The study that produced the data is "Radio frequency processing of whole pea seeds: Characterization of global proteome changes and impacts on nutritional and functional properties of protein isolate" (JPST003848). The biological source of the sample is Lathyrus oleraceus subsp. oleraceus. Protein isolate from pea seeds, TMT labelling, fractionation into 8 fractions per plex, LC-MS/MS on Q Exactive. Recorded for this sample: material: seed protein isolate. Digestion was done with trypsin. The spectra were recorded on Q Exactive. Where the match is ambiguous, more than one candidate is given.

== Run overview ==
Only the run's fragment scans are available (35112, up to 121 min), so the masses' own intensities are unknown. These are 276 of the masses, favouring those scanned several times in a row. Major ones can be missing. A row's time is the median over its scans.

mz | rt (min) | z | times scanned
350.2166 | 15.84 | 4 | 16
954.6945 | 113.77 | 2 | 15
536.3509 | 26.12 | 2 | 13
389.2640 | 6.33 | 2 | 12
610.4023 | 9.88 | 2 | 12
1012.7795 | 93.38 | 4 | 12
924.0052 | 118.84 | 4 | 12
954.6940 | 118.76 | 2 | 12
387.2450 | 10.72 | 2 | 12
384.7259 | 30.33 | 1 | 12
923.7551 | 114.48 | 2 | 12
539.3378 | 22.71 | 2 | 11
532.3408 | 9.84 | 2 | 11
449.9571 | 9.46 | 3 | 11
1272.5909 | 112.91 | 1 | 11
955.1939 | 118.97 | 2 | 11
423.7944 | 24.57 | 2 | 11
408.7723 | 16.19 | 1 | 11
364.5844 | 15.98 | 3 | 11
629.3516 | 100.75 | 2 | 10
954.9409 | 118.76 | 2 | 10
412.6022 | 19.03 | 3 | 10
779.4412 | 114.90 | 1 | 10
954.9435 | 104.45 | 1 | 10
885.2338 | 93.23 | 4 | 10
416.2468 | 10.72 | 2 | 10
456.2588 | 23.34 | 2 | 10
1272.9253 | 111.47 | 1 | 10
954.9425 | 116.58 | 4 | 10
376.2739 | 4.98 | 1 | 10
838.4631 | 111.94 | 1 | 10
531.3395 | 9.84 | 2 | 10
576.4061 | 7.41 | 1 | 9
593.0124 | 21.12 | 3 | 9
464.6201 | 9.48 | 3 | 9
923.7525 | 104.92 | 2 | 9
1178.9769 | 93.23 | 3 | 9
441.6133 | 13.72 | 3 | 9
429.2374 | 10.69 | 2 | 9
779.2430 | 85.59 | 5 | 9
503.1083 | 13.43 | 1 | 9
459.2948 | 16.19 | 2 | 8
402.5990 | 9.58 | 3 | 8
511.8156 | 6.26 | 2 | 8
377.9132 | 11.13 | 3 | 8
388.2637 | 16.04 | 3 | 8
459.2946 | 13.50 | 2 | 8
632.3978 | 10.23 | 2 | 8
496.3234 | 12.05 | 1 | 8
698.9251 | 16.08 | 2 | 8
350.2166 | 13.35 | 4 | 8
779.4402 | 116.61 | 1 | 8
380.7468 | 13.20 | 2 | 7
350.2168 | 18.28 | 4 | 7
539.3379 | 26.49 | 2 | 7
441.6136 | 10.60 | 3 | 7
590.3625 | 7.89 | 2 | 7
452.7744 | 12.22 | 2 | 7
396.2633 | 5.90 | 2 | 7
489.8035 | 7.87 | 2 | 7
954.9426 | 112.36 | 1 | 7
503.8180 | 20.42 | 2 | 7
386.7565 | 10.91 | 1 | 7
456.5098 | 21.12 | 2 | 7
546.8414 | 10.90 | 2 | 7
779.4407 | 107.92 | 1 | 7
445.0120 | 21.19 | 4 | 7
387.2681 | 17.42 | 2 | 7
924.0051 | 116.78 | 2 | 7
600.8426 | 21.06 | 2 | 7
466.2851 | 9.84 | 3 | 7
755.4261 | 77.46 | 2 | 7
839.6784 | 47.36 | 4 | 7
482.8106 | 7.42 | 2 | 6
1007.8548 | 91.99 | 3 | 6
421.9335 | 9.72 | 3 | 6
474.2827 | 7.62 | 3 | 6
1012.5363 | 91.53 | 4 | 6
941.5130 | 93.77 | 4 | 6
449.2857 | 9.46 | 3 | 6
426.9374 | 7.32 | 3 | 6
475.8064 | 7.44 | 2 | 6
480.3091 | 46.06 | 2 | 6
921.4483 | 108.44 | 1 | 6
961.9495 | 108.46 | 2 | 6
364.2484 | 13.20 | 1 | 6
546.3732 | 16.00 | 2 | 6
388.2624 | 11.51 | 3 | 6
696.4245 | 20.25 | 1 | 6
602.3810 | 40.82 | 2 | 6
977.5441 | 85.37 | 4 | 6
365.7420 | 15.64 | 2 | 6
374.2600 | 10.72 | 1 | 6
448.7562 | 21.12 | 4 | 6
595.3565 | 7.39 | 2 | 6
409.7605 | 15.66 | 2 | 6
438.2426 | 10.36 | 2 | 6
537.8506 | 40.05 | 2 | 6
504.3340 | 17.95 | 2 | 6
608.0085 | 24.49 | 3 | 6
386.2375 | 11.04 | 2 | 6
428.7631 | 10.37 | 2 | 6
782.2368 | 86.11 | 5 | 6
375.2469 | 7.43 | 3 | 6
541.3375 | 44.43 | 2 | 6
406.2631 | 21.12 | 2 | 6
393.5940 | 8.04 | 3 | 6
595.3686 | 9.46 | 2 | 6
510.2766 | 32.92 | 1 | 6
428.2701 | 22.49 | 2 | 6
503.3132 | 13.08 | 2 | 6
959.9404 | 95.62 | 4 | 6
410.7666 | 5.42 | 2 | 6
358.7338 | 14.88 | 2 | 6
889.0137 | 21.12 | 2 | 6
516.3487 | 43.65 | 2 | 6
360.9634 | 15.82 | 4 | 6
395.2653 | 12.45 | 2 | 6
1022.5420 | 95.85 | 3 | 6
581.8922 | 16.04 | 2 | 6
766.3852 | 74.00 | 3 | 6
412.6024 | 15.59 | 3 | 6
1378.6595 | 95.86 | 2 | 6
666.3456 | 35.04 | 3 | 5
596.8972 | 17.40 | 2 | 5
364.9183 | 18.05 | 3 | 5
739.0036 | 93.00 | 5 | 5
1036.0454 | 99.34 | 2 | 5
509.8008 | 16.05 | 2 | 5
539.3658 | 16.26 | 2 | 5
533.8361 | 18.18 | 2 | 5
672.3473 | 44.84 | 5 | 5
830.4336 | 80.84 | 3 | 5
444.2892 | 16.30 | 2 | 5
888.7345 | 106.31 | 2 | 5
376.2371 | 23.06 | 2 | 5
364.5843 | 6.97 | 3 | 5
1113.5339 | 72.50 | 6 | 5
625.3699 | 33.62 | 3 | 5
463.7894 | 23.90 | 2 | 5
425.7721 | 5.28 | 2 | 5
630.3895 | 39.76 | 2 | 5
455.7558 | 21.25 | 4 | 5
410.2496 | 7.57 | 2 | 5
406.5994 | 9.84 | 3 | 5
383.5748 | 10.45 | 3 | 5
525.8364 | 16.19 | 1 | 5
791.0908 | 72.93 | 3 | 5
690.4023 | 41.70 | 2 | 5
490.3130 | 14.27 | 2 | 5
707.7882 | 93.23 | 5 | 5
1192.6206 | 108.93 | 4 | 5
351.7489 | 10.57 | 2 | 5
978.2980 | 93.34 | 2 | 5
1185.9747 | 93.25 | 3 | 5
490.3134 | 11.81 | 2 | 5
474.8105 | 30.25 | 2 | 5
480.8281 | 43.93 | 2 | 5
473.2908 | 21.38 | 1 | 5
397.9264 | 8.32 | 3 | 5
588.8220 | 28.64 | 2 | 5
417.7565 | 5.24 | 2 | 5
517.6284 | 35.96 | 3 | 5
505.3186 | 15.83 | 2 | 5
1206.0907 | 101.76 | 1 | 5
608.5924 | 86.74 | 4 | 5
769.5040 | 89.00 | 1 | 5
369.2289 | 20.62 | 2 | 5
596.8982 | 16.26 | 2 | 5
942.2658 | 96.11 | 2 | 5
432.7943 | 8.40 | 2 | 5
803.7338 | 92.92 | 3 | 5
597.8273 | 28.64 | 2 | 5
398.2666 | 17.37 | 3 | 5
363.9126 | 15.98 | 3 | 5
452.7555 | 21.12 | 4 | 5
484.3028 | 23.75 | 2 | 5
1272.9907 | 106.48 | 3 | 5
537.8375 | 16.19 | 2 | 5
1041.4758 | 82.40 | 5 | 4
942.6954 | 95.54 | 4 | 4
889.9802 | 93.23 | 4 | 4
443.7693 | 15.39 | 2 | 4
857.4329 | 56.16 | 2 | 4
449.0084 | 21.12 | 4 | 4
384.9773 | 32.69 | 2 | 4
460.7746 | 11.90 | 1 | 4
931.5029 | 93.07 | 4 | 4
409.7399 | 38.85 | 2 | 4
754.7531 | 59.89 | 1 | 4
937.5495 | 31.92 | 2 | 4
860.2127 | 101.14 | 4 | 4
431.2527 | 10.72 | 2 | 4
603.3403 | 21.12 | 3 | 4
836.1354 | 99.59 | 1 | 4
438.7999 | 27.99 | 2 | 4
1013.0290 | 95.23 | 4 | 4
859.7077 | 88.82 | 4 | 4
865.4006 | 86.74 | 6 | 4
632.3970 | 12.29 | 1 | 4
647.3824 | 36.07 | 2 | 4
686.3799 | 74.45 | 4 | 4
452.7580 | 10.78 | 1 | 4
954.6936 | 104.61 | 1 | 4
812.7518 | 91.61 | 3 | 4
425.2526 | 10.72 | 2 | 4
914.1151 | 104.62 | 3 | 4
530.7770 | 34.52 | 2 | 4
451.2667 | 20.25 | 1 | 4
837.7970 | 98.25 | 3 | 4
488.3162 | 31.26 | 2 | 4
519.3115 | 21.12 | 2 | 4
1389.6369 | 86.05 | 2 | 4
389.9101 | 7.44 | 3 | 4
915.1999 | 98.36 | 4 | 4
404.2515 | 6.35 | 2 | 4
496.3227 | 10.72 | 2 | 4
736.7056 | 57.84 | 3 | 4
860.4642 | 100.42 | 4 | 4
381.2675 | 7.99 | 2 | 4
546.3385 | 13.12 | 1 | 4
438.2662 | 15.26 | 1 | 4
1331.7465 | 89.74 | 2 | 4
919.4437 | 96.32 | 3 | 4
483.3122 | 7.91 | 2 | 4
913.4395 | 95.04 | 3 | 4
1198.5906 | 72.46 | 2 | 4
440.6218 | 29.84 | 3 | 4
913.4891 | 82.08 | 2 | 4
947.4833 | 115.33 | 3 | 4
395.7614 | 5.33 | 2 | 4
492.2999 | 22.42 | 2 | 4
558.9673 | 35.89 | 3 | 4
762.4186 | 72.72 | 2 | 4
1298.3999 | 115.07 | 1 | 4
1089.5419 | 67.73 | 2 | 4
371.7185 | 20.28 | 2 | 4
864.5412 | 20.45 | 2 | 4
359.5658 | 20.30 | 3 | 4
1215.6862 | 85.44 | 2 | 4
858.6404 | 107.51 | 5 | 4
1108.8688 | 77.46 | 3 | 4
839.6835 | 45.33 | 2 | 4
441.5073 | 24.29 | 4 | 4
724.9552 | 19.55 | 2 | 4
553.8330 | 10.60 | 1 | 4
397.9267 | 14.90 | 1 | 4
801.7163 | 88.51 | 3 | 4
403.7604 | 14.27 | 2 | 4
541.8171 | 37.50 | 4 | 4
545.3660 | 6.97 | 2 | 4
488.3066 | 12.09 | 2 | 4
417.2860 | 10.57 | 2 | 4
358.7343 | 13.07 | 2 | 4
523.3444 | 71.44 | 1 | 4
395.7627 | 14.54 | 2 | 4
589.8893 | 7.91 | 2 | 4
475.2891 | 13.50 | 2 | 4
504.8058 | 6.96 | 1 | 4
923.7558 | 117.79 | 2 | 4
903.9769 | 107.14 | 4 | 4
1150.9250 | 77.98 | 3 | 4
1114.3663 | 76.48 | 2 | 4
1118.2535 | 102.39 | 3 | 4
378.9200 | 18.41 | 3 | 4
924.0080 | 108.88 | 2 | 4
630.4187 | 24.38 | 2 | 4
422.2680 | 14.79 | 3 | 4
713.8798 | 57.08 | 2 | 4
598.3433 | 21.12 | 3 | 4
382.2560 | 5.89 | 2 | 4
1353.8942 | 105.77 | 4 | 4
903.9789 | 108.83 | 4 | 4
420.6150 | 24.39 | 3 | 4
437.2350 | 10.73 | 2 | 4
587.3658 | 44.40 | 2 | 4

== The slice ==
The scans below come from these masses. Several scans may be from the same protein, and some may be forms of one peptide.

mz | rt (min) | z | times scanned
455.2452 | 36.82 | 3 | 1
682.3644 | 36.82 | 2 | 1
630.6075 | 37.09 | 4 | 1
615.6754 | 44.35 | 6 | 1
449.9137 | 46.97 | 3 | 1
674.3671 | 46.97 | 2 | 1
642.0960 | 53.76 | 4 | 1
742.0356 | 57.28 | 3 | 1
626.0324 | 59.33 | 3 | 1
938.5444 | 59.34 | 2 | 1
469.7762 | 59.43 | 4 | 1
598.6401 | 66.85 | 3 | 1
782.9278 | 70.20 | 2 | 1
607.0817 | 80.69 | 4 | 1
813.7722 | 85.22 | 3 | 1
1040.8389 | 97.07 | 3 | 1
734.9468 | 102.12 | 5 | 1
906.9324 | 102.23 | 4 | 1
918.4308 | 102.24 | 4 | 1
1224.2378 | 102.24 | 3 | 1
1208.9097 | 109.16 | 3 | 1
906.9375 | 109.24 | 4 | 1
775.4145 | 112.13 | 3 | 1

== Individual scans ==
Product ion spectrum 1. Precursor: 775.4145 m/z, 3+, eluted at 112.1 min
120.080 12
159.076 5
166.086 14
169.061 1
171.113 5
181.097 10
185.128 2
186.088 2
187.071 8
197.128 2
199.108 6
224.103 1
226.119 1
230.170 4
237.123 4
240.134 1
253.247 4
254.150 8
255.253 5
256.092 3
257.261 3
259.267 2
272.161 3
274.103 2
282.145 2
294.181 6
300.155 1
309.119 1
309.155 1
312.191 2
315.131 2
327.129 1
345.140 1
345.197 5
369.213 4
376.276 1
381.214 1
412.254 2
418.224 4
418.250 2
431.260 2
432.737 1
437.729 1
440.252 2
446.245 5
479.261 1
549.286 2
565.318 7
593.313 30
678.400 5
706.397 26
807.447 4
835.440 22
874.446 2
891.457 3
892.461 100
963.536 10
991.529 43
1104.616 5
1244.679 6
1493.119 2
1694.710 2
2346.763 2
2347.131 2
Assignments:
- 166.086: y1 +F
- 237.123: y2 +A
- 345.197: b1 +[TMT6plex]-D
- 446.245: b2 +T
- 593.313: b3 +F
- 706.397: b4 +L
- 835.440: b5 +E
- 892.461: b6 +G
- 991.529: b7 +V
- 1104.616: b8 +L
- 874.446: b6-H2O
- 1244.679: b10-H2O
- 418.250: a2
- 565.318: a3
- 678.400: a4
- 807.447: a5
- 963.536: a7
- 159.076: internal-AS
- 169.061: internal-EG-H2O
- 171.113: internal-LG
- 181.097: internal-PT-H2O
- 185.128: internal-LA
- 186.088: internal-GAG
- 187.071: internal-EG
- 199.108: internal-PT
- 254.150: internal-LAS-H2O
- 256.092: internal-GES-H2O
- 272.161: internal-LAS
- 274.103: internal-GES
- 282.145: internal-LEG-H2O
- 294.181: internal-LPT-H2O
- 300.155: internal-LEG
- 312.191: internal-LPT
- 315.131: internal-GAGE
- 345.140: internal-AGES
- 369.213: internal-ASLP
- 440.252: internal-PTLGA
- 120.080: imm. F
- 230.170: cleaved tag
Sequences that fit:
1. [TMT6plex]-DTFLEGVLASLPTLGAGESAF [high]
Source protein: Seed linoleate 9S-lipoxygenase-2 (LOX1.2, P14856)

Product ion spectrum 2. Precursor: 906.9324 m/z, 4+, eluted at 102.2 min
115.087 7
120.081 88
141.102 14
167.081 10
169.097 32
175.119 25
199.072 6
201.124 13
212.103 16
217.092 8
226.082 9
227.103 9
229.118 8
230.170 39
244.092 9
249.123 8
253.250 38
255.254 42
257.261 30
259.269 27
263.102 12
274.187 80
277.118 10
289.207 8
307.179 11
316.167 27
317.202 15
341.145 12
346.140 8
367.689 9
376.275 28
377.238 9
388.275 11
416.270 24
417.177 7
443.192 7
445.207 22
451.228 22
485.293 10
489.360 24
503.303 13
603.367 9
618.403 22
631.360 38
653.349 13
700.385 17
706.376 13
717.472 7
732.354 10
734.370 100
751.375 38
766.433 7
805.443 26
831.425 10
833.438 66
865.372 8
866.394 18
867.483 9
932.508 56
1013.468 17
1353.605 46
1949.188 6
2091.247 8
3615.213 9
Assignments:
- 175.119: y1 +R
- 274.187: y2 +V
- 751.375: y6
- 866.394: y7 +D
- 1013.468: y8 +F
- 1353.605: y11 +PNE
- 317.202: b1 +[+229.1629]-S
- 416.270: b2 +V
- 503.303: b3 +S
- 631.360: b4 +Q
- 734.370: b5 +C
- 833.438: b6 +V
- 932.508: b7 +V
- 485.293: b3-H2O
- 289.207: a1
- 388.275: a2
- 603.367: a4
- 706.376: a5
- 805.443: a6
- 141.102: internal-PA-CO
- 169.097: internal-PA
- 201.124: internal-DL-CO
- 212.103: internal-PN
- 226.082: internal-NE-H2O
- 229.118: internal-DL
- 244.092: internal-NE
- 249.123: internal-FT
- 263.102: internal-FD
- 277.118: internal-FE
- 316.167: internal-PAF
- 341.145: internal-PNE
- 445.207: internal-PAFE
- 120.081: imm. F
- 230.170: cleaved tag
Sequences that fit:
1. [+229.1629]-SVSQCVVPAFESAFDLNFTPNEFDSFQDVR [fairly high]
Source protein: Seed linoleate 9S-lipoxygenase-2 (LOX1.2, P14856)

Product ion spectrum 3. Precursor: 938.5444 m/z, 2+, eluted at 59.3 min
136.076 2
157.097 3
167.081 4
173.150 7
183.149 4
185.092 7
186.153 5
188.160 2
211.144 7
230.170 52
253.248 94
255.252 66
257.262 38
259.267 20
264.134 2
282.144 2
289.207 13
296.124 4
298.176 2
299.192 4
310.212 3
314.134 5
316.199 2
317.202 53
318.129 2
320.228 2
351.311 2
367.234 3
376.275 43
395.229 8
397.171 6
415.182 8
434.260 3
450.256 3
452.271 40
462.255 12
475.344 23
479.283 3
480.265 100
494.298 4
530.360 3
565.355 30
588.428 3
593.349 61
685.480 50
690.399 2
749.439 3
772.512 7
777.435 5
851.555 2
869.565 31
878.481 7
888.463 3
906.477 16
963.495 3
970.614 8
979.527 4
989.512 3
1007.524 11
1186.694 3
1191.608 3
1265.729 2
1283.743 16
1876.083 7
Assignments:
- 376.275: y1 +K[TMT6plex]
- 475.344: y2 +V
- 588.428: y3 +L
- 685.480: y4 +P
- 772.512: y5 +S
- 869.565: y6 +P
- 970.614: y7 +T
- 1186.694: y9 +SE
- 1283.743: y10 +P
- 317.202: b1 +[TMT6plex]-S
- 480.265: b2 +Y
- 593.349: b3 +L
- 690.399: b4 +P
- 777.435: b5 +S
- 906.477: b6 +E
- 1007.524: b7 +T
- 1191.608: b9 +PS
- 851.555: y6-H2O
- 1265.729: y10-H2O
- 462.255: b2-H2O
- 888.463: b6-H2O
- 989.512: b7-H2O
- 289.207: a1
- 452.271: a2
- 565.355: a3
- 749.439: a5
- 878.481: a6
- 979.527: a7
- 1876.083: parent
- 157.097: internal-PS-CO
- 167.081: internal-PS-H2O
- 183.149: internal-LP-CO
- 185.092: internal-PS
- 211.144: internal-LP
- 264.134: internal-PSP-H2O
- 282.144: internal-PSP
- 296.124: internal-PSE-H2O
- 298.176: internal-LPS
- 310.212: internal-PLV
- 314.134: internal-PSE
- 318.129: internal-SET
- 395.229: internal-PSPL
- 415.182: internal-PSET
- 494.298: internal-PSPLV
- 136.076: imm. Y
- 230.170: cleaved tag
Sequences that fit:
1. [TMT6plex]-SYLPSETPSPLVK[TMT6plex] [high]
Source protein: Seed linoleate 9S-lipoxygenase-2 (LOX1.2, P14856)

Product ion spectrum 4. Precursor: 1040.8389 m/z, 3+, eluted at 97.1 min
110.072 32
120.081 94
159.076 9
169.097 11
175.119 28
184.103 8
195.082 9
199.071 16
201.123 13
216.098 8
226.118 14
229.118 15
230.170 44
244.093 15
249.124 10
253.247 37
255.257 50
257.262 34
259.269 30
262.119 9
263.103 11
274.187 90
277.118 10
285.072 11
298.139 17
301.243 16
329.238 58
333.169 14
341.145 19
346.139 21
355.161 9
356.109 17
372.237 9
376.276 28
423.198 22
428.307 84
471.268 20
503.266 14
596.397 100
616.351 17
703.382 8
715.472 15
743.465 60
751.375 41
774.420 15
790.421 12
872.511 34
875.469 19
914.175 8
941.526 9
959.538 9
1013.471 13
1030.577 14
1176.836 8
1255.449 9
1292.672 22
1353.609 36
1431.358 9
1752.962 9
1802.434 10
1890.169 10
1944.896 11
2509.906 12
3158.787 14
Relative to scan 2, this peptide measures about 504.21 Da lighter. Recurring here: scan 2's y1, y2, y6, y8 and y11. Moved by the same mass: scan 2's b6 to 329.238 (b1 here), b7 to 428.307 (b2 here).
Assignments:
- 175.119: y1 +R
- 274.187: y2 +V
- 751.375: y6
- 1013.471: y8 +FD
- 1353.609: y11 +PNE
- 329.238: b1 +[TMT6plex]-V
- 428.307: b2 +V
- 596.397: b4 +PA
- 743.465: b5 +F
- 872.511: b6 +E
- 959.538: b7 +S
- 1030.577: b8 +A
- 1292.672: b10 +FD
- 941.526: b7-H2O
- 301.243: a1
- 715.472: a5
- 159.076: internal-SA
- 169.097: internal-PA
- 201.123: internal-DL-CO
- 216.098: internal-NE-CO
- 229.118: internal-DL
- 244.093: internal-NE
- 249.124: internal-FT
- 262.119: internal-NF
- 263.103: internal-FD
- 277.118: internal-FE
- 341.145: internal-PNE
- 120.081: imm. F
- 230.170: cleaved tag
Sequences that fit:
1. [TMT6plex]-VVPAFESAFDLNFTPNEFDSFQDVR [high]
Source protein: Seed linoleate 9S-lipoxygenase-2 (LOX1.2, P14856)

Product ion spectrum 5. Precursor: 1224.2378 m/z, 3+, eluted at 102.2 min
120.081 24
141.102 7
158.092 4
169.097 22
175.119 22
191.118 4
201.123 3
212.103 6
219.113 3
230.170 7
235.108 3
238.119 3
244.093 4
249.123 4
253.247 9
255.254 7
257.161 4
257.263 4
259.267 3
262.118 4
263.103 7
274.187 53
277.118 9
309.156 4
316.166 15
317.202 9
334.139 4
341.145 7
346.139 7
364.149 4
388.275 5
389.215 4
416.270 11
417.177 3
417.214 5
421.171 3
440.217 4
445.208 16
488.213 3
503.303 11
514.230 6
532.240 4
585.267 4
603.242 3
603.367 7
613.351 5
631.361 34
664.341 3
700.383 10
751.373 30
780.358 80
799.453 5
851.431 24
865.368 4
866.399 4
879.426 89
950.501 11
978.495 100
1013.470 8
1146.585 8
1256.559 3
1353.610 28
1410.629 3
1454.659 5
Against scan 2, the neutral mass is about 45.99 Da heavier. Shared peaks include scan 2's b3, b4, y1, y2, y6, y7, y8 and y11. Moved by the same mass: scan 2's b5 to 780.358, b6 to 879.426, b7 to 978.495.
Assignments:
- 175.119: y1 +R
- 274.187: y2 +V
- 389.215: y3 +D
- 664.341: y5 +FQ
- 751.373: y6 +S
- 866.399: y7 +D
- 1013.470: y8 +F
- 1256.559: y10 +NE
- 1353.610: y11 +P
- 1454.659: y12 +T
- 317.202: b1 +[+229.1629]-S
- 416.270: b2 +V
- 503.303: b3 +S
- 631.361: b4 +Q
- 780.358: b5 +C[+45.9877]
- 879.426: b6 +V
- 978.495: b7 +V
- 1146.585: b9 +PA
- 158.092: y1-NH3
- 257.161: y2-NH3
- 613.351: b4-H2O
- 388.275: a2
- 603.367: a4
- 851.431: a6
- 950.501: a7
- 141.102: internal-PA-CO
- 169.097: internal-PA
- 191.118: internal-AF-CO
- 212.103: internal-PN
- 219.113: internal-AF
- 235.108: internal-SF
- 244.093: internal-NE
- 249.123: internal-FT
- 262.118: internal-NF
- 263.103: internal-FD
- 277.118: internal-FE
- 316.166: internal-PAF
- 334.139: internal-AFD
- 341.145: internal-PNE
- 346.139: internal-FES-H2O
- 364.149: internal-FES
- 421.171: internal-SAFD
- 445.208: internal-PAFE
- 488.213: internal-PNEF
- 532.240: internal-PAFES
- 603.242: internal-PNEFD
- 120.081: imm. F
- 230.170: cleaved tag
Sequences that fit:
1. [+229.1629]-SVSQC[+45.9877]VVPAFESAFDLNFTPNEFDSFQDVR [fairly high]
Source protein: Seed linoleate 9S-lipoxygenase-2 (LOX1.2, P14856)

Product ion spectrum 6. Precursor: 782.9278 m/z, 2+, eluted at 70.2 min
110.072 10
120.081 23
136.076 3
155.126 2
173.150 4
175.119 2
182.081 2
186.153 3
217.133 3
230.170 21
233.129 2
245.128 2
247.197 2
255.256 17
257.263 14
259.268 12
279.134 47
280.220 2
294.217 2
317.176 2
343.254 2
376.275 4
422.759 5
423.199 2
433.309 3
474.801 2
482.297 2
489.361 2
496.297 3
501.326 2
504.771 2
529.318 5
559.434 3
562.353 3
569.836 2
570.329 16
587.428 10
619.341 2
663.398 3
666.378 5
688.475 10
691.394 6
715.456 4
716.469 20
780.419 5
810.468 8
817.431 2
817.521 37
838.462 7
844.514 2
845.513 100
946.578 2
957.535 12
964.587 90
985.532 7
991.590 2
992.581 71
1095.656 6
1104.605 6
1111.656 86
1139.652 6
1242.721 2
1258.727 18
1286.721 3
Assignments:
- 182.081: y1 +Y
- 279.134: y2 +P
- 587.428: b1 +[TMT6plex]-K[TMT6plex]
- 716.469: b2 +E
- 845.513: b3 +E
- 992.581: b4 +F
- 1139.652: b5 +F
- 570.329: b5 2+
- 1286.721: b6 +F
- 559.434: a1
- 688.475: a2
- 817.521: a3
- 964.587: a4
- 1111.656: a5
- 1258.727: a6
- 217.133: internal-FP-CO
- 245.128: internal-FP
- 120.081: imm. F
- 136.076: imm. Y
- 230.170: cleaved tag
Sequences that fit:
1. [TMT6plex]-K[TMT6plex]EEFFFPY [high]
Source protein: p54 protein (p54, O49927)

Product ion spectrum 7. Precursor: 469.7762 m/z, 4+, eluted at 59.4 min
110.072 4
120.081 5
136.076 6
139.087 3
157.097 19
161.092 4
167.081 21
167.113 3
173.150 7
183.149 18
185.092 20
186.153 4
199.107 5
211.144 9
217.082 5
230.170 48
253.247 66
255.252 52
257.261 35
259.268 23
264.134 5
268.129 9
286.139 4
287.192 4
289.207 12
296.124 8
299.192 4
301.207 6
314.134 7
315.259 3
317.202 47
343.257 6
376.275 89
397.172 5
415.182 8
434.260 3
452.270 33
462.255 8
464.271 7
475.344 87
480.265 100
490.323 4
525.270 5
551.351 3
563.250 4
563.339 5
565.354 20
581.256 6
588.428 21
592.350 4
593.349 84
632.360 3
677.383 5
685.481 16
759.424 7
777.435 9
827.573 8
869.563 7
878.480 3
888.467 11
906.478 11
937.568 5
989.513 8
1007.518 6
The same neutral mass as scan 3, in a different charge state and at about the same time. Shared peaks include scan 3's b5, b6, b7, y1, y2, y3, y4 and y6.
Assignments:
- 376.275: y1 +K[TMT6plex]
- 475.344: y2 +V
- 588.428: y3 +L
- 685.481: y4 +P
- 869.563: y6 +PS
- 317.202: b1 +[TMT6plex]-S
- 480.265: b2 +Y
- 593.349: b3 +L
- 777.435: b5 +PS
- 906.478: b6 +E
- 1007.518: b7 +T
- 462.255: b2-H2O
- 759.424: b5-H2O
- 888.467: b6-H2O
- 989.513: b7-H2O
- 289.207: a1
- 452.270: a2
- 565.354: a3
- 878.480: a6
- 157.097: internal-PS-CO
- 167.081: internal-PS-H2O
- 183.149: internal-LP-CO
- 185.092: internal-PS
- 199.107: internal-TP
- 211.144: internal-LP
- 217.082: internal-SE
- 268.129: internal-TPS-H2O
- 286.139: internal-TPS
- 296.124: internal-PSE-H2O
- 314.134: internal-PSE
- 415.182: internal-PSET
- 136.076: imm. Y
- 230.170: cleaved tag
Sequences that fit:
1. [TMT6plex]-SYLPSETPSPLVK[TMT6plex] [high]
Source protein: Seed linoleate 9S-lipoxygenase-2 (LOX1.2, P14856)

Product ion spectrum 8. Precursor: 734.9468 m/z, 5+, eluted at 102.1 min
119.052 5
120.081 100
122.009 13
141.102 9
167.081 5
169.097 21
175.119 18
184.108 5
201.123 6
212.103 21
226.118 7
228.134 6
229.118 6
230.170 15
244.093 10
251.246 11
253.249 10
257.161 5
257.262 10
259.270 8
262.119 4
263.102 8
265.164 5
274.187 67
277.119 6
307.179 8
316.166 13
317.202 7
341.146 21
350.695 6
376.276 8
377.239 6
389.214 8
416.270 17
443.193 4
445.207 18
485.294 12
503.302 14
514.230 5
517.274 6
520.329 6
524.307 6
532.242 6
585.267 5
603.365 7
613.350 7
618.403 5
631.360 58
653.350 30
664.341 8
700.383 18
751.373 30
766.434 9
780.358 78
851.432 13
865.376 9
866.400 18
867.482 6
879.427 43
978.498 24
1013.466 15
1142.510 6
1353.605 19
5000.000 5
Same neutral mass as scan 5, in a different charge state and at about the same time. Recurring here: that scan's y1, y2, y3, y5, y6, y7, y8 and y11.
Assignments:
- 175.119: y1 +R
- 274.187: y2 +V
- 389.214: y3 +D
- 517.274: y4 +Q
- 664.341: y5 +F
- 751.373: y6 +S
- 866.400: y7 +D
- 1013.466: y8 +F
- 1142.510: y9 +E
- 1353.605: y11 +PN
- 317.202: b1 +[+229.1629]-S
- 416.270: b2 +V
- 503.302: b3 +S
- 631.360: b4 +Q
- 780.358: b5 +C[+45.9877]
- 879.427: b6 +V
- 978.498: b7 +V
- 257.161: y2-NH3
- 485.294: b3-H2O
- 613.350: b4-H2O
- 603.365: a4
- 851.432: a6
- 141.102: internal-PA-CO
- 169.097: internal-PA
- 184.108: internal-PN-CO
- 201.123: internal-DL-CO
- 212.103: internal-PN
- 228.134: internal-LN
- 229.118: internal-DL
- 244.093: internal-NE
- 262.119: internal-NF
- 263.102: internal-FD
- 277.119: internal-FE
- 316.166: internal-PAF
- 341.146: internal-PNE
- 445.207: internal-PAFE
- 532.242: internal-PAFES
- 120.081: imm. F
- 230.170: cleaved tag
Sequences that fit:
1. [+229.1629]-SVSQC[+45.9877]VVPAFESAFDLNFTPNEFDSFQDVR [fairly high]
Source protein: Seed linoleate 9S-lipoxygenase-2 (LOX1.2, P14856)

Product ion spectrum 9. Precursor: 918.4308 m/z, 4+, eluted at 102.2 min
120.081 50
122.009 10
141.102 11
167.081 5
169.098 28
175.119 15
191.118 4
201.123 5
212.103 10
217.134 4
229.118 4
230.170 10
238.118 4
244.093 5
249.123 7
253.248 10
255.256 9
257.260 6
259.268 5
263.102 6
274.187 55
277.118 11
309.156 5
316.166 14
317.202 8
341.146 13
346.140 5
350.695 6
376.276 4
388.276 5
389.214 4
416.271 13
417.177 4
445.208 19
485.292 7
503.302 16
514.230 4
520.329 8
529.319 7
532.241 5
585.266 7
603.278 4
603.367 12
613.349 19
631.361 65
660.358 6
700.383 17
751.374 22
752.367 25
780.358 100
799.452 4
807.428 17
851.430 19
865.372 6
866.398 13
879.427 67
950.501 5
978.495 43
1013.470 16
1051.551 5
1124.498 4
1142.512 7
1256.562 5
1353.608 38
The same neutral mass as scan 5, at another charge and at about the same time. Recurring here: scan 5's y1, y2, y3, y6, y7, y8, y10 and y11.
Assignments:
- 175.119: y1 +R
- 274.187: y2 +V
- 389.214: y3 +D
- 751.374: y6 +SFQ
- 866.398: y7 +D
- 1013.470: y8 +F
- 1142.512: y9 +E
- 1256.562: y10 +N
- 1353.608: y11 +P
- 317.202: b1 +[+229.1629]-S
- 416.271: b2 +V
- 503.302: b3 +S
- 631.361: b4 +Q
- 780.358: b5 +C[+45.9877]
- 879.427: b6 +V
- 978.495: b7 +V
- 1124.498: y9-H2O
- 485.292: b3-H2O
- 613.349: b4-H2O
- 388.276: a2
- 603.367: a4
- 752.367: a5
- 851.430: a6
- 950.501: a7
- 141.102: internal-PA-CO
- 169.098: internal-PA
- 201.123: internal-DL-CO
- 212.103: internal-PN
- 229.118: internal-DL
- 244.093: internal-NE
- 249.123: internal-FT
- 263.102: internal-FD
- 277.118: internal-FE
- 316.166: internal-PAF
- 341.146: internal-PNE
- 445.208: internal-PAFE
- 532.241: internal-PAFES
- 603.278: internal-PAFESA
- 120.081: imm. F
- 230.170: cleaved tag
Sequences that fit:
1. [+229.1629]-SVSQC[+45.9877]VVPAFESAFDLNFTPNEFDSFQDVR [fairly high]
Source protein: Seed linoleate 9S-lipoxygenase-2 (LOX1.2, P14856)

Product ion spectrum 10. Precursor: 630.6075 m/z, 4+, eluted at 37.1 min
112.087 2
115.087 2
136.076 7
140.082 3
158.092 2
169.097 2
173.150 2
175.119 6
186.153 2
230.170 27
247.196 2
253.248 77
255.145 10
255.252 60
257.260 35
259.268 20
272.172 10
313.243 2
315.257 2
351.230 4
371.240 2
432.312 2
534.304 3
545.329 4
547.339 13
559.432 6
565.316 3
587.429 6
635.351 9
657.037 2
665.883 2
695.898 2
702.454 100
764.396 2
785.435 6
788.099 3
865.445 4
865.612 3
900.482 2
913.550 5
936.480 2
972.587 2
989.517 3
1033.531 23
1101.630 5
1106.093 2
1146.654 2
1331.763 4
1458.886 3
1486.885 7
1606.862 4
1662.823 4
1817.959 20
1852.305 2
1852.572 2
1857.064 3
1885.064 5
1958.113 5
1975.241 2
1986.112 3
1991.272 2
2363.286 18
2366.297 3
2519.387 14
Assignments:
- 175.119: y1 +R
- 272.172: y2 +P
- 371.240: y3 +V
- 534.304: y4 +Y
- 635.351: y5 +T
- 764.396: y6 +E
- 865.445: y7 +T
- 936.480: y8 +A
- 1033.531: y9 +P
- 695.898: y10 2+ +K[TMT6plex]
- 1606.862: y12 +SE
- 1817.959: y14 +PN
- 587.429: b1 +[TMT6plex]-K[TMT6plex]
- 702.454: b2 +D
- 913.550: b4 +PN
- 565.316: b6 2+ +SE
- 1486.885: b7 +K[TMT6plex]
- 1885.064: b11
- 1986.112: b12 +T
- 158.092: y1-NH3
- 255.145: y2-NH3
- 900.482: y14-H2O 2+
- 559.432: a1
- 1458.886: a7
- 1857.064: a11
- 1958.113: a12
- 169.097: internal-PA
- 785.435: internal-PNSEK[TMT6plex]
- 112.087: imm. R-NH3
- 136.076: imm. Y
- 230.170: cleaved tag
Sequences that fit:
1. [TMT6plex]-K[TMT6plex]DPNSEK[TMT6plex]PATETYVPR [high]
Source protein: Seed linoleate 9S-lipoxygenase-2 (LOX1.2, P14856)

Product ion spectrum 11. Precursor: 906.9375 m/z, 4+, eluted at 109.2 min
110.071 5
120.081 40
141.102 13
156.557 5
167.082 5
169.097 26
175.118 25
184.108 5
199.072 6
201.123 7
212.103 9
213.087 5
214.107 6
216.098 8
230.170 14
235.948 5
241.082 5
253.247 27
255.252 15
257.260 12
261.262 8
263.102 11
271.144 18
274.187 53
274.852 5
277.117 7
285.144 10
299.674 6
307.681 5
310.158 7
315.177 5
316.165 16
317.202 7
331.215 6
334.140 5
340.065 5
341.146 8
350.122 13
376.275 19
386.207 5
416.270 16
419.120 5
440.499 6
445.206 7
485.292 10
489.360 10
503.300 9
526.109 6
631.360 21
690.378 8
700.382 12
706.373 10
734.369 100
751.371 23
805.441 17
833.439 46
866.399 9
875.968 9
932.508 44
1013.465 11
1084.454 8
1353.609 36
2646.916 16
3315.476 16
Same precursor as scan 2, but 7 min later. The peaks in common include that scan's b6, b7, y1, y2, y6, y7, y8 and y11.
Assignments:
- 175.118: y1 +R
- 274.187: y2 +V
- 751.371: y6
- 866.399: y7 +D
- 1013.465: y8 +F
- 1353.609: y11 +PNE
- 317.202: b1 +[+229.1629]-S
- 416.270: b2 +V
- 503.300: b3 +S
- 631.360: b4 +Q
- 734.369: b5 +C
- 833.439: b6 +V
- 932.508: b7 +V
- 485.292: b3-H2O
- 706.373: a5
- 805.441: a6
- 141.102: internal-PA-CO
- 169.097: internal-PA
- 184.108: internal-PN-CO
- 212.103: internal-PN
- 216.098: internal-SQ
- 263.102: internal-FD
- 277.117: internal-FE
- 316.165: internal-PAF
- 334.140: internal-AFD
- 341.146: internal-PNE
- 445.206: internal-PAFE
- 120.081: imm. F
- 230.170: cleaved tag
Sequences that fit:
1. [+229.1629]-SVSQCVVPAFESAFDLNFTPNEFDSFQDVR [fairly high]
Source protein: Seed linoleate 9S-lipoxygenase-2 (LOX1.2, P14856)

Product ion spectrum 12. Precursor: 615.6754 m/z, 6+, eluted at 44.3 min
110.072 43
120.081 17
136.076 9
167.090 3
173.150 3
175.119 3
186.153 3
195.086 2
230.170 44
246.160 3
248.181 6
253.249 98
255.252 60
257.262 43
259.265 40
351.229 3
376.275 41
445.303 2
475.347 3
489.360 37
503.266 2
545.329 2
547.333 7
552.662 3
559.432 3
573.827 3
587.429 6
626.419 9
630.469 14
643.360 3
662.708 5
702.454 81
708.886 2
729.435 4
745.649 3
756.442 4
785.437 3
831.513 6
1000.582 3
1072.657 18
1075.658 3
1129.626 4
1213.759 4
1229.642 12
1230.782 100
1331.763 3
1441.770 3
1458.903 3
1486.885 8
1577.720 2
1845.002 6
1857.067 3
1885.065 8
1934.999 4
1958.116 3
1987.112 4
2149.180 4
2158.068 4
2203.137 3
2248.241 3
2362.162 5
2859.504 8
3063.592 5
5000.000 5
Relative to scan 10, this peptide measures about 1169.61 Da heavier. The peaks in common include scan 10's b1, b2, b7 and b11. Moved by the same mass: scan 10's y2 to 1441.770 (y10 here), y9 to 2203.137 (y17 here).
Assignments:
- 376.275: y1 +K[TMT6plex]
- 489.360: y2 +L
- 626.419: y3 +H
- 1441.770: y10
- 2203.137: y17
- 587.429: b1 +[TMT6plex]-K[TMT6plex]
- 702.454: b2 +D
- 1000.582: b5 +PNS
- 1129.626: b6 +E
- 1486.885: b7 +K[TMT6plex]
- 1885.065: b11
- 662.708: b12 3+ +T
- 2149.180: b13 +Y
- 2248.241: b14 +V
- 2859.504: b19
- 3063.592: b21 +FG
- 559.432: a1
- 1857.067: a11
- 1845.002: parent 2+
- 785.437: internal-PNSEK[TMT6plex]
- 110.072: imm. H
- 120.081: imm. F
- 136.076: imm. Y
- 230.170: cleaved tag
Sequences that fit:
1. [TMT6plex]-K[TMT6plex]DPNSEK[TMT6plex]PATETYVPRDENFGHLK[TMT6plex] [high]
Source protein: Seed linoleate 9S-lipoxygenase-2 (LOX1.2, P14856)

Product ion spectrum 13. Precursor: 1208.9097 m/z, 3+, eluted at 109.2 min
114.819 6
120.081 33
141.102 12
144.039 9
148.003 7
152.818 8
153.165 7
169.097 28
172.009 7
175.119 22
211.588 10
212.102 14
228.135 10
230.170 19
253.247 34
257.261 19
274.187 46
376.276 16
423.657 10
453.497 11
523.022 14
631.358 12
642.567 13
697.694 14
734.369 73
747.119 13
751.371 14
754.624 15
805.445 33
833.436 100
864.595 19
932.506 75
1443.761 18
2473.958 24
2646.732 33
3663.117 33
Same neutral mass as scan 2, at another charge, but 7 min later. Recurring here: that scan's b4, b5, b6, b7, y1, y2 and y6.
Assignments:
- 175.119: y1 +R
- 274.187: y2 +V
- 751.371: y6
- 631.358: b4
- 734.369: b5 +C
- 833.436: b6 +V
- 932.506: b7 +V
- 805.445: a6
- 141.102: internal-PA-CO
- 169.097: internal-PA
- 212.102: internal-PN
- 228.135: internal-LN
- 120.081: imm. F
- 230.170: cleaved tag
Sequences that fit:
1. [+229.1629]-SVSQCVVPAFESAFDLNFTPNEFDSFQDVR [low]
Source protein: Seed linoleate 9S-lipoxygenase-2 (LOX1.2, P14856), if the peptide is right

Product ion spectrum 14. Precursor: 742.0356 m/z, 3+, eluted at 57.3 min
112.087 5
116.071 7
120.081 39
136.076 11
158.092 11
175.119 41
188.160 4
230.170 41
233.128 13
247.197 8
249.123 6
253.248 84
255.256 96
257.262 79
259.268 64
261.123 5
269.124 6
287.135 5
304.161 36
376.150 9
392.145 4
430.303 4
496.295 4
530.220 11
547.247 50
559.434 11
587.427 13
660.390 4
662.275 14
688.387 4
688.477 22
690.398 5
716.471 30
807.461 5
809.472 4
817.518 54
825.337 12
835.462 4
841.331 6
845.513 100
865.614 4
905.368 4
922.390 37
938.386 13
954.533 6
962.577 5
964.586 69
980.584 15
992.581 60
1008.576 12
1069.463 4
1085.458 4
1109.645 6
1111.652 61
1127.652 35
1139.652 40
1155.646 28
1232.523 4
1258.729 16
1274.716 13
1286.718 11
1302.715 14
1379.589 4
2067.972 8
Assignments: no assignments
Sequences that fit: unassigned

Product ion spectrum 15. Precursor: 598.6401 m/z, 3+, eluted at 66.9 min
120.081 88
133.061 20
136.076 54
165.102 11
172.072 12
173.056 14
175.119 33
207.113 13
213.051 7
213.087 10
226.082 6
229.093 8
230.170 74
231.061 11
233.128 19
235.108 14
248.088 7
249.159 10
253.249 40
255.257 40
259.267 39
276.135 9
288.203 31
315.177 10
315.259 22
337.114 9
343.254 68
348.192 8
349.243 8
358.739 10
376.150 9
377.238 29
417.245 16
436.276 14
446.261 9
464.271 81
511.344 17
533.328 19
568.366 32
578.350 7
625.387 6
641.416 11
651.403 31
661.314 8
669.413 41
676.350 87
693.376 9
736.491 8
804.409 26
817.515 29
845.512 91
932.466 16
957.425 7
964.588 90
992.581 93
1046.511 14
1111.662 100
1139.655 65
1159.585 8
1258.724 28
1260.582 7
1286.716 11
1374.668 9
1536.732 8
Compared with scan 6, the neutral mass is about 229.06 Da heavier. Recurring here: that scan's b3, b4, b5 and b6.
Assignments:
- 133.061: y1 +N
- 248.088: y2 +D
- 358.739: b2 2+ +[TMT6plex]-K[TMT6plex]E
- 845.512: b3 +E
- 992.581: b4 +F
- 1139.655: b5 +F
- 1286.716: b6 +F
- 231.061: y2-NH3
- 817.515: a3
- 964.588: a4
- 1258.724: a6
- 376.150: internal-PYD
- 120.081: imm. F
- 136.076: imm. Y
- 230.170: cleaved tag
Sequences that fit:
1. [TMT6plex]-K[TMT6plex]EEFFFPYDN [high]
Source protein: p54 protein (p54, O49927)

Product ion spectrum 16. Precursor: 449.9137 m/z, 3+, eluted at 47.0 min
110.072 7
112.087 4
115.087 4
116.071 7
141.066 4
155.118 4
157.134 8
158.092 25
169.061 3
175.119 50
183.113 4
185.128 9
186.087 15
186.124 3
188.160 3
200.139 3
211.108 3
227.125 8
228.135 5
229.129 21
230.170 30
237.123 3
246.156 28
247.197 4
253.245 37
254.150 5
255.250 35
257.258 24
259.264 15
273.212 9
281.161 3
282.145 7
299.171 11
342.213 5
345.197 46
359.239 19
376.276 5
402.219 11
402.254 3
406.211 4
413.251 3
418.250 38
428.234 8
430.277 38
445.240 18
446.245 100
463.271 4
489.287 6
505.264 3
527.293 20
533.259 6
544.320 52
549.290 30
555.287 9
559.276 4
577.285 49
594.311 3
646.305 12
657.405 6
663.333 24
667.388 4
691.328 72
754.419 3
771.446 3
Assignments:
- 175.119: y1 +R
- 246.156: y2 +A
- 359.239: y3 +L
- 430.277: y4 +A
- 544.320: y5 +N
- 657.405: y6 +I
- 771.446: y7 +N
- 345.197: b1 +[TMT6plex]-D
- 446.245: b2 +T
- 577.285: b3 +M
- 691.328: b4 +N
- 158.092: y1-NH3
- 229.129: y2-NH3
- 342.213: y3-NH3
- 413.251: y4-NH3
- 527.293: y5-NH3
- 754.419: y7-NH3
- 428.234: b2-H2O
- 559.276: b3-H2O
- 418.250: a2
- 549.290: a3
- 663.333: a4
- 157.134: internal-AL-CO
- 185.128: internal-AL
- 186.087: internal-NA
- 200.139: internal-NI-CO
- 228.135: internal-NI
- 299.171: internal-INA
- 112.087: imm. R-NH3
- 230.170: cleaved tag
Sequences that fit:
1. [TMT6plex]-DTMNINALAR [high]
Source protein: a variant or close relative of Seed linoleate 9S-lipoxygenase-2 (LOX1.2, P14856)

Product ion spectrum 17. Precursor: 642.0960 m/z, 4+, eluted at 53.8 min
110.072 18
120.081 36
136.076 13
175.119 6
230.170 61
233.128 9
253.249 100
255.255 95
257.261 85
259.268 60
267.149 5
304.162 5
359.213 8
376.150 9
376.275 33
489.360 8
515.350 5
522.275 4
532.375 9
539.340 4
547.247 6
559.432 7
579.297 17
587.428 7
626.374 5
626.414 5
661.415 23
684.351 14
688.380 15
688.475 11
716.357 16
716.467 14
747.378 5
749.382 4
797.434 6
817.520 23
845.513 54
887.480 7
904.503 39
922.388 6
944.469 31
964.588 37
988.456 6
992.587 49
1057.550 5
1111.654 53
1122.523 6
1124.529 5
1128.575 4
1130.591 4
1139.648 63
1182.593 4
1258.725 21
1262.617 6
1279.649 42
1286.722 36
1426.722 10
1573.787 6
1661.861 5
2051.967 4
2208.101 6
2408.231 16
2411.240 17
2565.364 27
Compared with scan 15, the neutral mass is about 771.46 Da heavier. The peaks in common include that scan's b3, b4, b5 and b6. Moved by the same mass: that scan's y1 to 904.503 (y5 here).
Assignments:
- 376.275: y1 +K[TMT6plex]
- 532.375: y2 +R
- 661.415: y3 +E
- 904.503: y5 +NE
- 1182.593: y7 +YD
- 1279.649: y8 +P
- 1426.722: y9 +F
- 1573.787: y10 +F
- 587.428: b1 +[TMT6plex]-K[TMT6plex]
- 716.467: b2 +E
- 845.513: b3 +E
- 992.587: b4 +F
- 1139.648: b5 +F
- 1286.722: b6 +F
- 1661.861: b9 +PYD
- 515.350: y2-NH3
- 887.480: y5-NH3
- 1262.617: y8-NH3
- 944.469: b11-NH3 2+
- 559.432: a1
- 688.475: a2
- 817.520: a3
- 964.588: a4
- 1111.654: a5
- 1258.725: a6
- 2565.364: parent
- 376.150: internal-PYD
- 120.081: imm. F
- 136.076: imm. Y
- 230.170: cleaved tag
Sequences that fit:
1. [TMT6plex]-K[TMT6plex]EEFFFPYDNEERK[TMT6plex] [high]
Source protein: p54 protein (p54, O49927)

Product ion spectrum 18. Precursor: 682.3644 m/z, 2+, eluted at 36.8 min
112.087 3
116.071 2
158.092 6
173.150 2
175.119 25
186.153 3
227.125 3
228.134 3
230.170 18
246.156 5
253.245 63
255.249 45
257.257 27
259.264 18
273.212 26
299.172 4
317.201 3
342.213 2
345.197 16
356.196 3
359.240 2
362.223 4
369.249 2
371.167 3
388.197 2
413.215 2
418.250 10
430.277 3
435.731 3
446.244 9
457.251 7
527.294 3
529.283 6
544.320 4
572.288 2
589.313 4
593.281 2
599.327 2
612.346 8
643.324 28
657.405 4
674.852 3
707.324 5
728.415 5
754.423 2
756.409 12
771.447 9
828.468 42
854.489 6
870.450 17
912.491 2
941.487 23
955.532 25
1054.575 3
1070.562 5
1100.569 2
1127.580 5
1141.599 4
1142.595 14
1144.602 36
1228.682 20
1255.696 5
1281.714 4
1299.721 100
Against scan 16, the neutral mass is about 15.99 Da heavier. Shared peaks include that scan's b2, y1, y2, y3, y4, y5, y6 and y7. Moved by the same mass: scan 16's b3 to 593.281, b4 to 707.324.
Assignments:
- 175.119: y1 +R
- 246.156: y2 +A
- 359.240: y3 +L
- 430.277: y4 +A
- 544.320: y5 +N
- 657.405: y6 +I
- 771.447: y7 +N
- 345.197: b1 +[TMT6plex]-D
- 446.244: b2 +T
- 593.281: b3 +M[Oxidation]
- 707.324: b4 +N
- 158.092: y1-NH3
- 342.213: y3-NH3
- 527.294: y5-NH3
- 754.423: y7-NH3
- 854.489: y8-CH4SO
- 955.532: y9-CH4SO
- 529.283: b3-CH4SO
- 643.324: b4-CH4SO
- 756.409: b5-CH4SO
- 870.450: b6-CH4SO
- 941.487: b7-CH4SO
- 1054.575: b8-CH4SO
- 1100.569: b8-H2O
- 317.201: a1
- 418.250: a2
- 112.087: imm. R-NH3
- 230.170: cleaved tag
Sequences that fit:
1. [TMT6plex]-DTM[Oxidation]NINALAR [high]
Source protein: a variant or close relative of Seed linoleate 9S-lipoxygenase-2 (LOX1.2, P14856)

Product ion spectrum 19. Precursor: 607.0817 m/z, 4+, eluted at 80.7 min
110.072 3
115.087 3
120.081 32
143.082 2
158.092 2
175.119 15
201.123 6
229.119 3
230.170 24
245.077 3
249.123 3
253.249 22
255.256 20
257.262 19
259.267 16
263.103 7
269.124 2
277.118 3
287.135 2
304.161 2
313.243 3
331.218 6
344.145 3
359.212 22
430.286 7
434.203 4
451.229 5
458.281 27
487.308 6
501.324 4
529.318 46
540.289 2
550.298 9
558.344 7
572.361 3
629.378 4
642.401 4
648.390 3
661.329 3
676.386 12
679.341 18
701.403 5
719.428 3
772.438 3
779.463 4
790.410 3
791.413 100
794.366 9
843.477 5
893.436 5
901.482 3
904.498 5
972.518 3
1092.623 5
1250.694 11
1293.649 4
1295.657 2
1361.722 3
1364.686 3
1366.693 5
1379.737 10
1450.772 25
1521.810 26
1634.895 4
Assignments:
- 175.119: y1 +R
- 304.161: y2 +E
- 451.229: y3 +F
- 550.298: y4 +V
- 679.341: y5 +E
- 794.366: y6 +D
- 893.436: y7 +V
- 1250.694: y8 +K[TMT6plex]
- 1379.737: y9 +E
- 1450.772: y10 +A
- 1521.810: y11 +A
- 1634.895: y12 +I
- 359.212: b1 +[TMT6plex]-E
- 458.281: b2 +V
- 529.318: b3 +A
- 676.386: b4 +F
- 791.413: b5 +D
- 904.498: b6 +I
- 158.092: y1-NH3
- 287.135: y2-NH3
- 434.203: y3-NH3
- 661.329: y5-H2O
- 1361.722: y9-H2O
- 331.218: a1
- 430.286: a2
- 501.324: a3
- 648.390: a4
- 115.087: internal-AA-CO
- 143.082: internal-AA
- 201.123: internal-DI-CO
- 229.119: internal-DI
- 245.077: internal-DE
- 249.123: internal-FE-CO
- 263.103: internal-FD
- 277.118: internal-FE
- 344.145: internal-VDE
- 487.308: internal-EK[TMT6plex]
- 558.344: internal-AEK[TMT6plex]
- 572.361: internal-K[TMT6plex]VD
- 629.378: internal-AAEK[TMT6plex]
- 701.403: internal-EK[TMT6plex]VD
- 120.081: imm. F
- 230.170: cleaved tag
Sequences that fit:
1. [TMT6plex]-EVAFDIAAEK[TMT6plex]VDEVFER [high]
Source protein: p54 protein (p54, O49927)
Likely interfering peptide: [TMT6plex]-VEIAHIAELIELPIDHVER, 4+, precursor 607.10. Ions: y4 540.289, b4 642.401, b5 779.463, b8 1092.623

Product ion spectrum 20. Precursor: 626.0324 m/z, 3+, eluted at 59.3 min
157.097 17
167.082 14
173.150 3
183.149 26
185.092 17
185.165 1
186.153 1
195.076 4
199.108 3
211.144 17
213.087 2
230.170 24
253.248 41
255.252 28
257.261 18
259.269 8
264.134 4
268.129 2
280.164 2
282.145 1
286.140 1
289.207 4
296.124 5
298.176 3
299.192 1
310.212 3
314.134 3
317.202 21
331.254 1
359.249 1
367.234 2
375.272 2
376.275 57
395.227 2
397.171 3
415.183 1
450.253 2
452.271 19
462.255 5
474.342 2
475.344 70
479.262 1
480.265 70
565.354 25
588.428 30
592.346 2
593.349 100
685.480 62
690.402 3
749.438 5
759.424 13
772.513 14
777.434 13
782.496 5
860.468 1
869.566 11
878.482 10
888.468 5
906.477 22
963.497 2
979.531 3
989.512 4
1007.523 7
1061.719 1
The same neutral mass as scan 7, at another charge and at about the same time. The peaks in common include scan 7's b5, b6, b7, y1, y2, y3, y4 and y6.
Assignments:
- 376.275: y1 +K[TMT6plex]
- 475.344: y2 +V
- 588.428: y3 +L
- 685.480: y4 +P
- 772.513: y5 +S
- 869.566: y6 +P
- 317.202: b1 +[TMT6plex]-S
- 480.265: b2 +Y
- 593.349: b3 +L
- 690.402: b4 +P
- 777.434: b5 +S
- 906.477: b6 +E
- 1007.523: b7 +T
- 359.249: y1-NH3
- 462.255: b2-H2O
- 759.424: b5-H2O
- 888.468: b6-H2O
- 989.512: b7-H2O
- 289.207: a1
- 452.271: a2
- 565.354: a3
- 749.438: a5
- 878.482: a6
- 979.531: a7
- 157.097: internal-PS-CO
- 167.082: internal-PS-H2O
- 183.149: internal-LP-CO
- 185.092: internal-PS
- 199.108: internal-TP
- 211.144: internal-LP
- 264.134: internal-PSP-H2O
- 268.129: internal-TPS-H2O
- 280.164: internal-LPS-H2O
- 282.145: internal-PSP
- 286.140: internal-TPS
- 296.124: internal-PSE-H2O
- 298.176: internal-LPS
- 310.212: internal-PLV
- 314.134: internal-PSE
- 395.227: internal-PSPL
- 415.183: internal-PSET
- 230.170: cleaved tag
Sequences that fit:
1. [TMT6plex]-SYLPSETPSPLVK[TMT6plex] [high]
Source protein: Seed linoleate 9S-lipoxygenase-2 (LOX1.2, P14856)

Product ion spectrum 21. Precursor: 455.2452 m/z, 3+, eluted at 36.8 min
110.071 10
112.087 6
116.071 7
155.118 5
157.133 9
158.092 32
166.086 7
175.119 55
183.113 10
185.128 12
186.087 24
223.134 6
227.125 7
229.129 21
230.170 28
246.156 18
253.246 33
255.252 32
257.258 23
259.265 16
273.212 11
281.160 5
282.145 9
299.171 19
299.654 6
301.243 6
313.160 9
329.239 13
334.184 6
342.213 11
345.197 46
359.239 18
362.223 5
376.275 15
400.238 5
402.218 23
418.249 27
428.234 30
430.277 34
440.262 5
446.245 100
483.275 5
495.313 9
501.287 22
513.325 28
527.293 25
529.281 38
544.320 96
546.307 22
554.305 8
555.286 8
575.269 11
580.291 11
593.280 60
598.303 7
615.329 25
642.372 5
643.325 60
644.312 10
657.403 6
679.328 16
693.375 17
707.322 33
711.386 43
The same neutral mass as scan 18, in a different charge state and at about the same time. Shared peaks include that scan's b3, b4, y1, y2, y3, y4, y5 and y6.
Assignments:
- 175.119: y1 +R
- 246.156: y2 +A
- 359.239: y3 +L
- 430.277: y4 +A
- 544.320: y5 +N
- 657.403: y6 +I
- 345.197: b1 +[TMT6plex]-D
- 446.245: b2 +T
- 593.280: b3 +M[Oxidation]
- 707.322: b4 +N
- 158.092: y1-NH3
- 229.129: y2-NH3
- 342.213: y3-NH3
- 527.293: y5-NH3
- 428.234: b2-H2O
- 529.281: b3-CH4SO
- 575.269: b3-H2O
- 643.325: b4-CH4SO
- 418.249: a2
- 679.328: a4
- 157.133: internal-AL-CO
- 185.128: internal-AL
- 186.087: internal-NA
- 299.171: internal-INA
- 112.087: imm. R-NH3
- 230.170: cleaved tag
Sequences that fit:
1. [TMT6plex]-DTM[Oxidation]NINALAR [high]
Source protein: a variant or close relative of Seed linoleate 9S-lipoxygenase-2 (LOX1.2, P14856)

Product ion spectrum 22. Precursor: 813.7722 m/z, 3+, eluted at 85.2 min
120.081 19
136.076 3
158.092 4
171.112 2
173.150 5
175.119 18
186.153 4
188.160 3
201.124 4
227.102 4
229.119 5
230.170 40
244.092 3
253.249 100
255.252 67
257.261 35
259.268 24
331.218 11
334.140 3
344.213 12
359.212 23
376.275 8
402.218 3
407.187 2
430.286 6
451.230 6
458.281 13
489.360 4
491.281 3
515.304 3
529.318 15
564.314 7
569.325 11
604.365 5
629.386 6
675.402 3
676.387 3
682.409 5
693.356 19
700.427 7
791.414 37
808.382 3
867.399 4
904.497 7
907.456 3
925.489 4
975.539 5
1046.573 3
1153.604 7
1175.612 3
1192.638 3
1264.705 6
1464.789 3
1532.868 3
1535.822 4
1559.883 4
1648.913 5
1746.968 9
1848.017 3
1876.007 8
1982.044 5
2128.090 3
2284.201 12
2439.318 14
Assignments:
- 175.119: y1 +R
- 564.314: y4 +VFE[Methyl]
- 693.356: y5 +E
- 808.382: y6 +D
- 907.456: y7 +V
- 1264.705: y8 +K[TMT6plex]
- 1464.789: y10 +AE
- 1535.822: y11 +A
- 1648.913: y12 +I
- 1982.044: y15 +AFD
- 359.212: b1 +[TMT6plex]-E
- 458.281: b2 +V
- 529.318: b3 +A
- 676.387: b4 +F
- 791.414: b5 +D
- 904.497: b6 +I
- 975.539: b7 +A
- 1046.573: b8 +A
- 1175.612: b9 +E
- 1532.868: b10 +K[TMT6plex]
- 1746.968: b12 +VD
- 1876.007: b13 +E
- 158.092: y1-NH3
- 331.218: a1
- 430.286: a2
- 1848.017: a13
- 2439.318: parent
- 334.140: internal-AFD
- 629.386: internal-AAEK[TMT6plex]
- 120.081: imm. F
- 230.170: cleaved tag
Sequences that fit:
1. [TMT6plex]-EVAFDIAAEK[TMT6plex]VDEVFE[Methyl]R [low]
2. [TMT6plex]-EVAFDIAAEK[TMT6plex]VDE[Methyl]VFER [very low]
Source protein: p54 protein (p54, O49927), if the peptide is right

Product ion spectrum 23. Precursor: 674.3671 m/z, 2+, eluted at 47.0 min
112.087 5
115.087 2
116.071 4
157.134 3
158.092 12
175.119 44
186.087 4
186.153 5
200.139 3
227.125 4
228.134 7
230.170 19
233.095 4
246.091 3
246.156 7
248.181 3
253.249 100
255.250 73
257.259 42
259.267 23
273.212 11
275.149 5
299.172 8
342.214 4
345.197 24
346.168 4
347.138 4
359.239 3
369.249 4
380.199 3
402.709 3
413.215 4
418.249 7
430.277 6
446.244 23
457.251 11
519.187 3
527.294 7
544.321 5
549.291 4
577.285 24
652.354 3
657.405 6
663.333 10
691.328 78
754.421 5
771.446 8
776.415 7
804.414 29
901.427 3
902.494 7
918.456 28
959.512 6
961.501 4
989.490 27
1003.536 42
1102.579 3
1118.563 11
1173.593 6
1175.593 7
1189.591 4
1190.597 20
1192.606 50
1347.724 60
Same neutral mass as scan 16, at another charge and at about the same time. Shared peaks include scan 16's b4, y1, y2, y3, y4, y5, y6 and y7.
Assignments:
- 175.119: y1 +R
- 246.156: y2 +A
- 359.239: y3 +L
- 430.277: y4 +A
- 544.321: y5 +N
- 657.405: y6 +I
- 771.446: y7 +N
- 902.494: y8 +M
- 1003.536: y9 +T
- 345.197: b1 +[TMT6plex]-D
- 446.244: b2 +T
- 577.285: b3 +M
- 691.328: b4 +N
- 804.414: b5 +I
- 918.456: b6 +N
- 989.490: b7 +A
- 1102.579: b8 +L
- 158.092: y1-NH3
- 342.214: y3-NH3
- 527.294: y5-NH3
- 754.421: y7-NH3
- 901.427: b6-NH3
- 418.249: a2
- 549.291: a3
- 663.333: a4
- 776.415: a5
- 961.501: a7
- 1347.724: parent
- 186.087: internal-NA
- 200.139: internal-NI-CO
- 228.134: internal-NI
- 233.095: internal-TM
- 246.091: internal-MN
- 299.172: internal-INA
- 347.138: internal-TMN
- 413.215: internal-NINA
- 112.087: imm. R-NH3
- 230.170: cleaved tag
Sequences that fit:
1. [TMT6plex]-DTMNINALAR [high]
Source protein: a variant or close relative of Seed linoleate 9S-lipoxygenase-2 (LOX1.2, P14856)

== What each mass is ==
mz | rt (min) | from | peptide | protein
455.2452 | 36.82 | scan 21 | [TMT6plex]-DTM[Oxidation]NINALAR | a variant or close relative of LOX1.2
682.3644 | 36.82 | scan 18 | [TMT6plex]-DTM[Oxidation]NINALAR | a variant or close relative of LOX1.2
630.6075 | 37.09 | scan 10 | [TMT6plex]-K[TMT6plex]DPNSEK[TMT6plex]PATETYVPR | LOX1.2
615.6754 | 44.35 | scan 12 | [TMT6plex]-K[TMT6plex]DPNSEK[TMT6plex]PATETYVPRDENFGHLK[TMT6plex] | LOX1.2
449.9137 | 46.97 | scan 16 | [TMT6plex]-DTMNINALAR | a variant or close relative of LOX1.2
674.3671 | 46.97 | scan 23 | [TMT6plex]-DTMNINALAR | a variant or close relative of LOX1.2
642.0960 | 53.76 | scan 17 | [TMT6plex]-K[TMT6plex]EEFFFPYDNEERK[TMT6plex] | p54
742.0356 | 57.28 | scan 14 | unassigned | -
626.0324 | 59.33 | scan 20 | [TMT6plex]-SYLPSETPSPLVK[TMT6plex] | LOX1.2
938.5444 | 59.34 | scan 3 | [TMT6plex]-SYLPSETPSPLVK[TMT6plex] | LOX1.2
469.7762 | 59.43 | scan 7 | [TMT6plex]-SYLPSETPSPLVK[TMT6plex] | LOX1.2
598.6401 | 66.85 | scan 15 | [TMT6plex]-K[TMT6plex]EEFFFPYDN | p54
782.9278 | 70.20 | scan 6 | [TMT6plex]-K[TMT6plex]EEFFFPY | p54
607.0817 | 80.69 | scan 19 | [TMT6plex]-EVAFDIAAEK[TMT6plex]VDEVFER | p54
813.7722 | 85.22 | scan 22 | [TMT6plex]-EVAFDIAAEK[TMT6plex]VDEVFE[Methyl]R (only a guess) | p54, if the peptide is right
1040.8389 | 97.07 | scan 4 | [TMT6plex]-VVPAFESAFDLNFTPNEFDSFQDVR | LOX1.2
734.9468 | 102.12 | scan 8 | [+229.1629]-SVSQC[+45.9877]VVPAFESAFDLNFTPNEFDSFQDVR | LOX1.2
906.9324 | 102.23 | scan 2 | [+229.1629]-SVSQCVVPAFESAFDLNFTPNEFDSFQDVR | LOX1.2
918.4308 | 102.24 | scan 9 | [+229.1629]-SVSQC[+45.9877]VVPAFESAFDLNFTPNEFDSFQDVR | LOX1.2
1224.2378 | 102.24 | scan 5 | [+229.1629]-SVSQC[+45.9877]VVPAFESAFDLNFTPNEFDSFQDVR | LOX1.2
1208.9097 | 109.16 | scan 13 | [+229.1629]-SVSQCVVPAFESAFDLNFTPNEFDSFQDVR (uncertain) | LOX1.2, if the peptide is right
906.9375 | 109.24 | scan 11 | [+229.1629]-SVSQCVVPAFESAFDLNFTPNEFDSFQDVR | LOX1.2
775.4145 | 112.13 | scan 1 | [TMT6plex]-DTFLEGVLASLPTLGAGESAF | LOX1.2

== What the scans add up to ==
- Scans 1, 2, 3, 4, 5, 7, 8, 9, 10, 11, 12, 16, 18, 20, 21 and 23: 7 peptides of Seed linoleate 9S-lipoxygenase-2 (LOX1.2, P14856) or of its close relatives. Scan 13 may belong here too.
- Scans 6, 15, 17 and 19: 4 peptides of p54 protein (p54, O49927). These scans cover residues 445-475 of its 483 residues. Scan 22 may belong here too.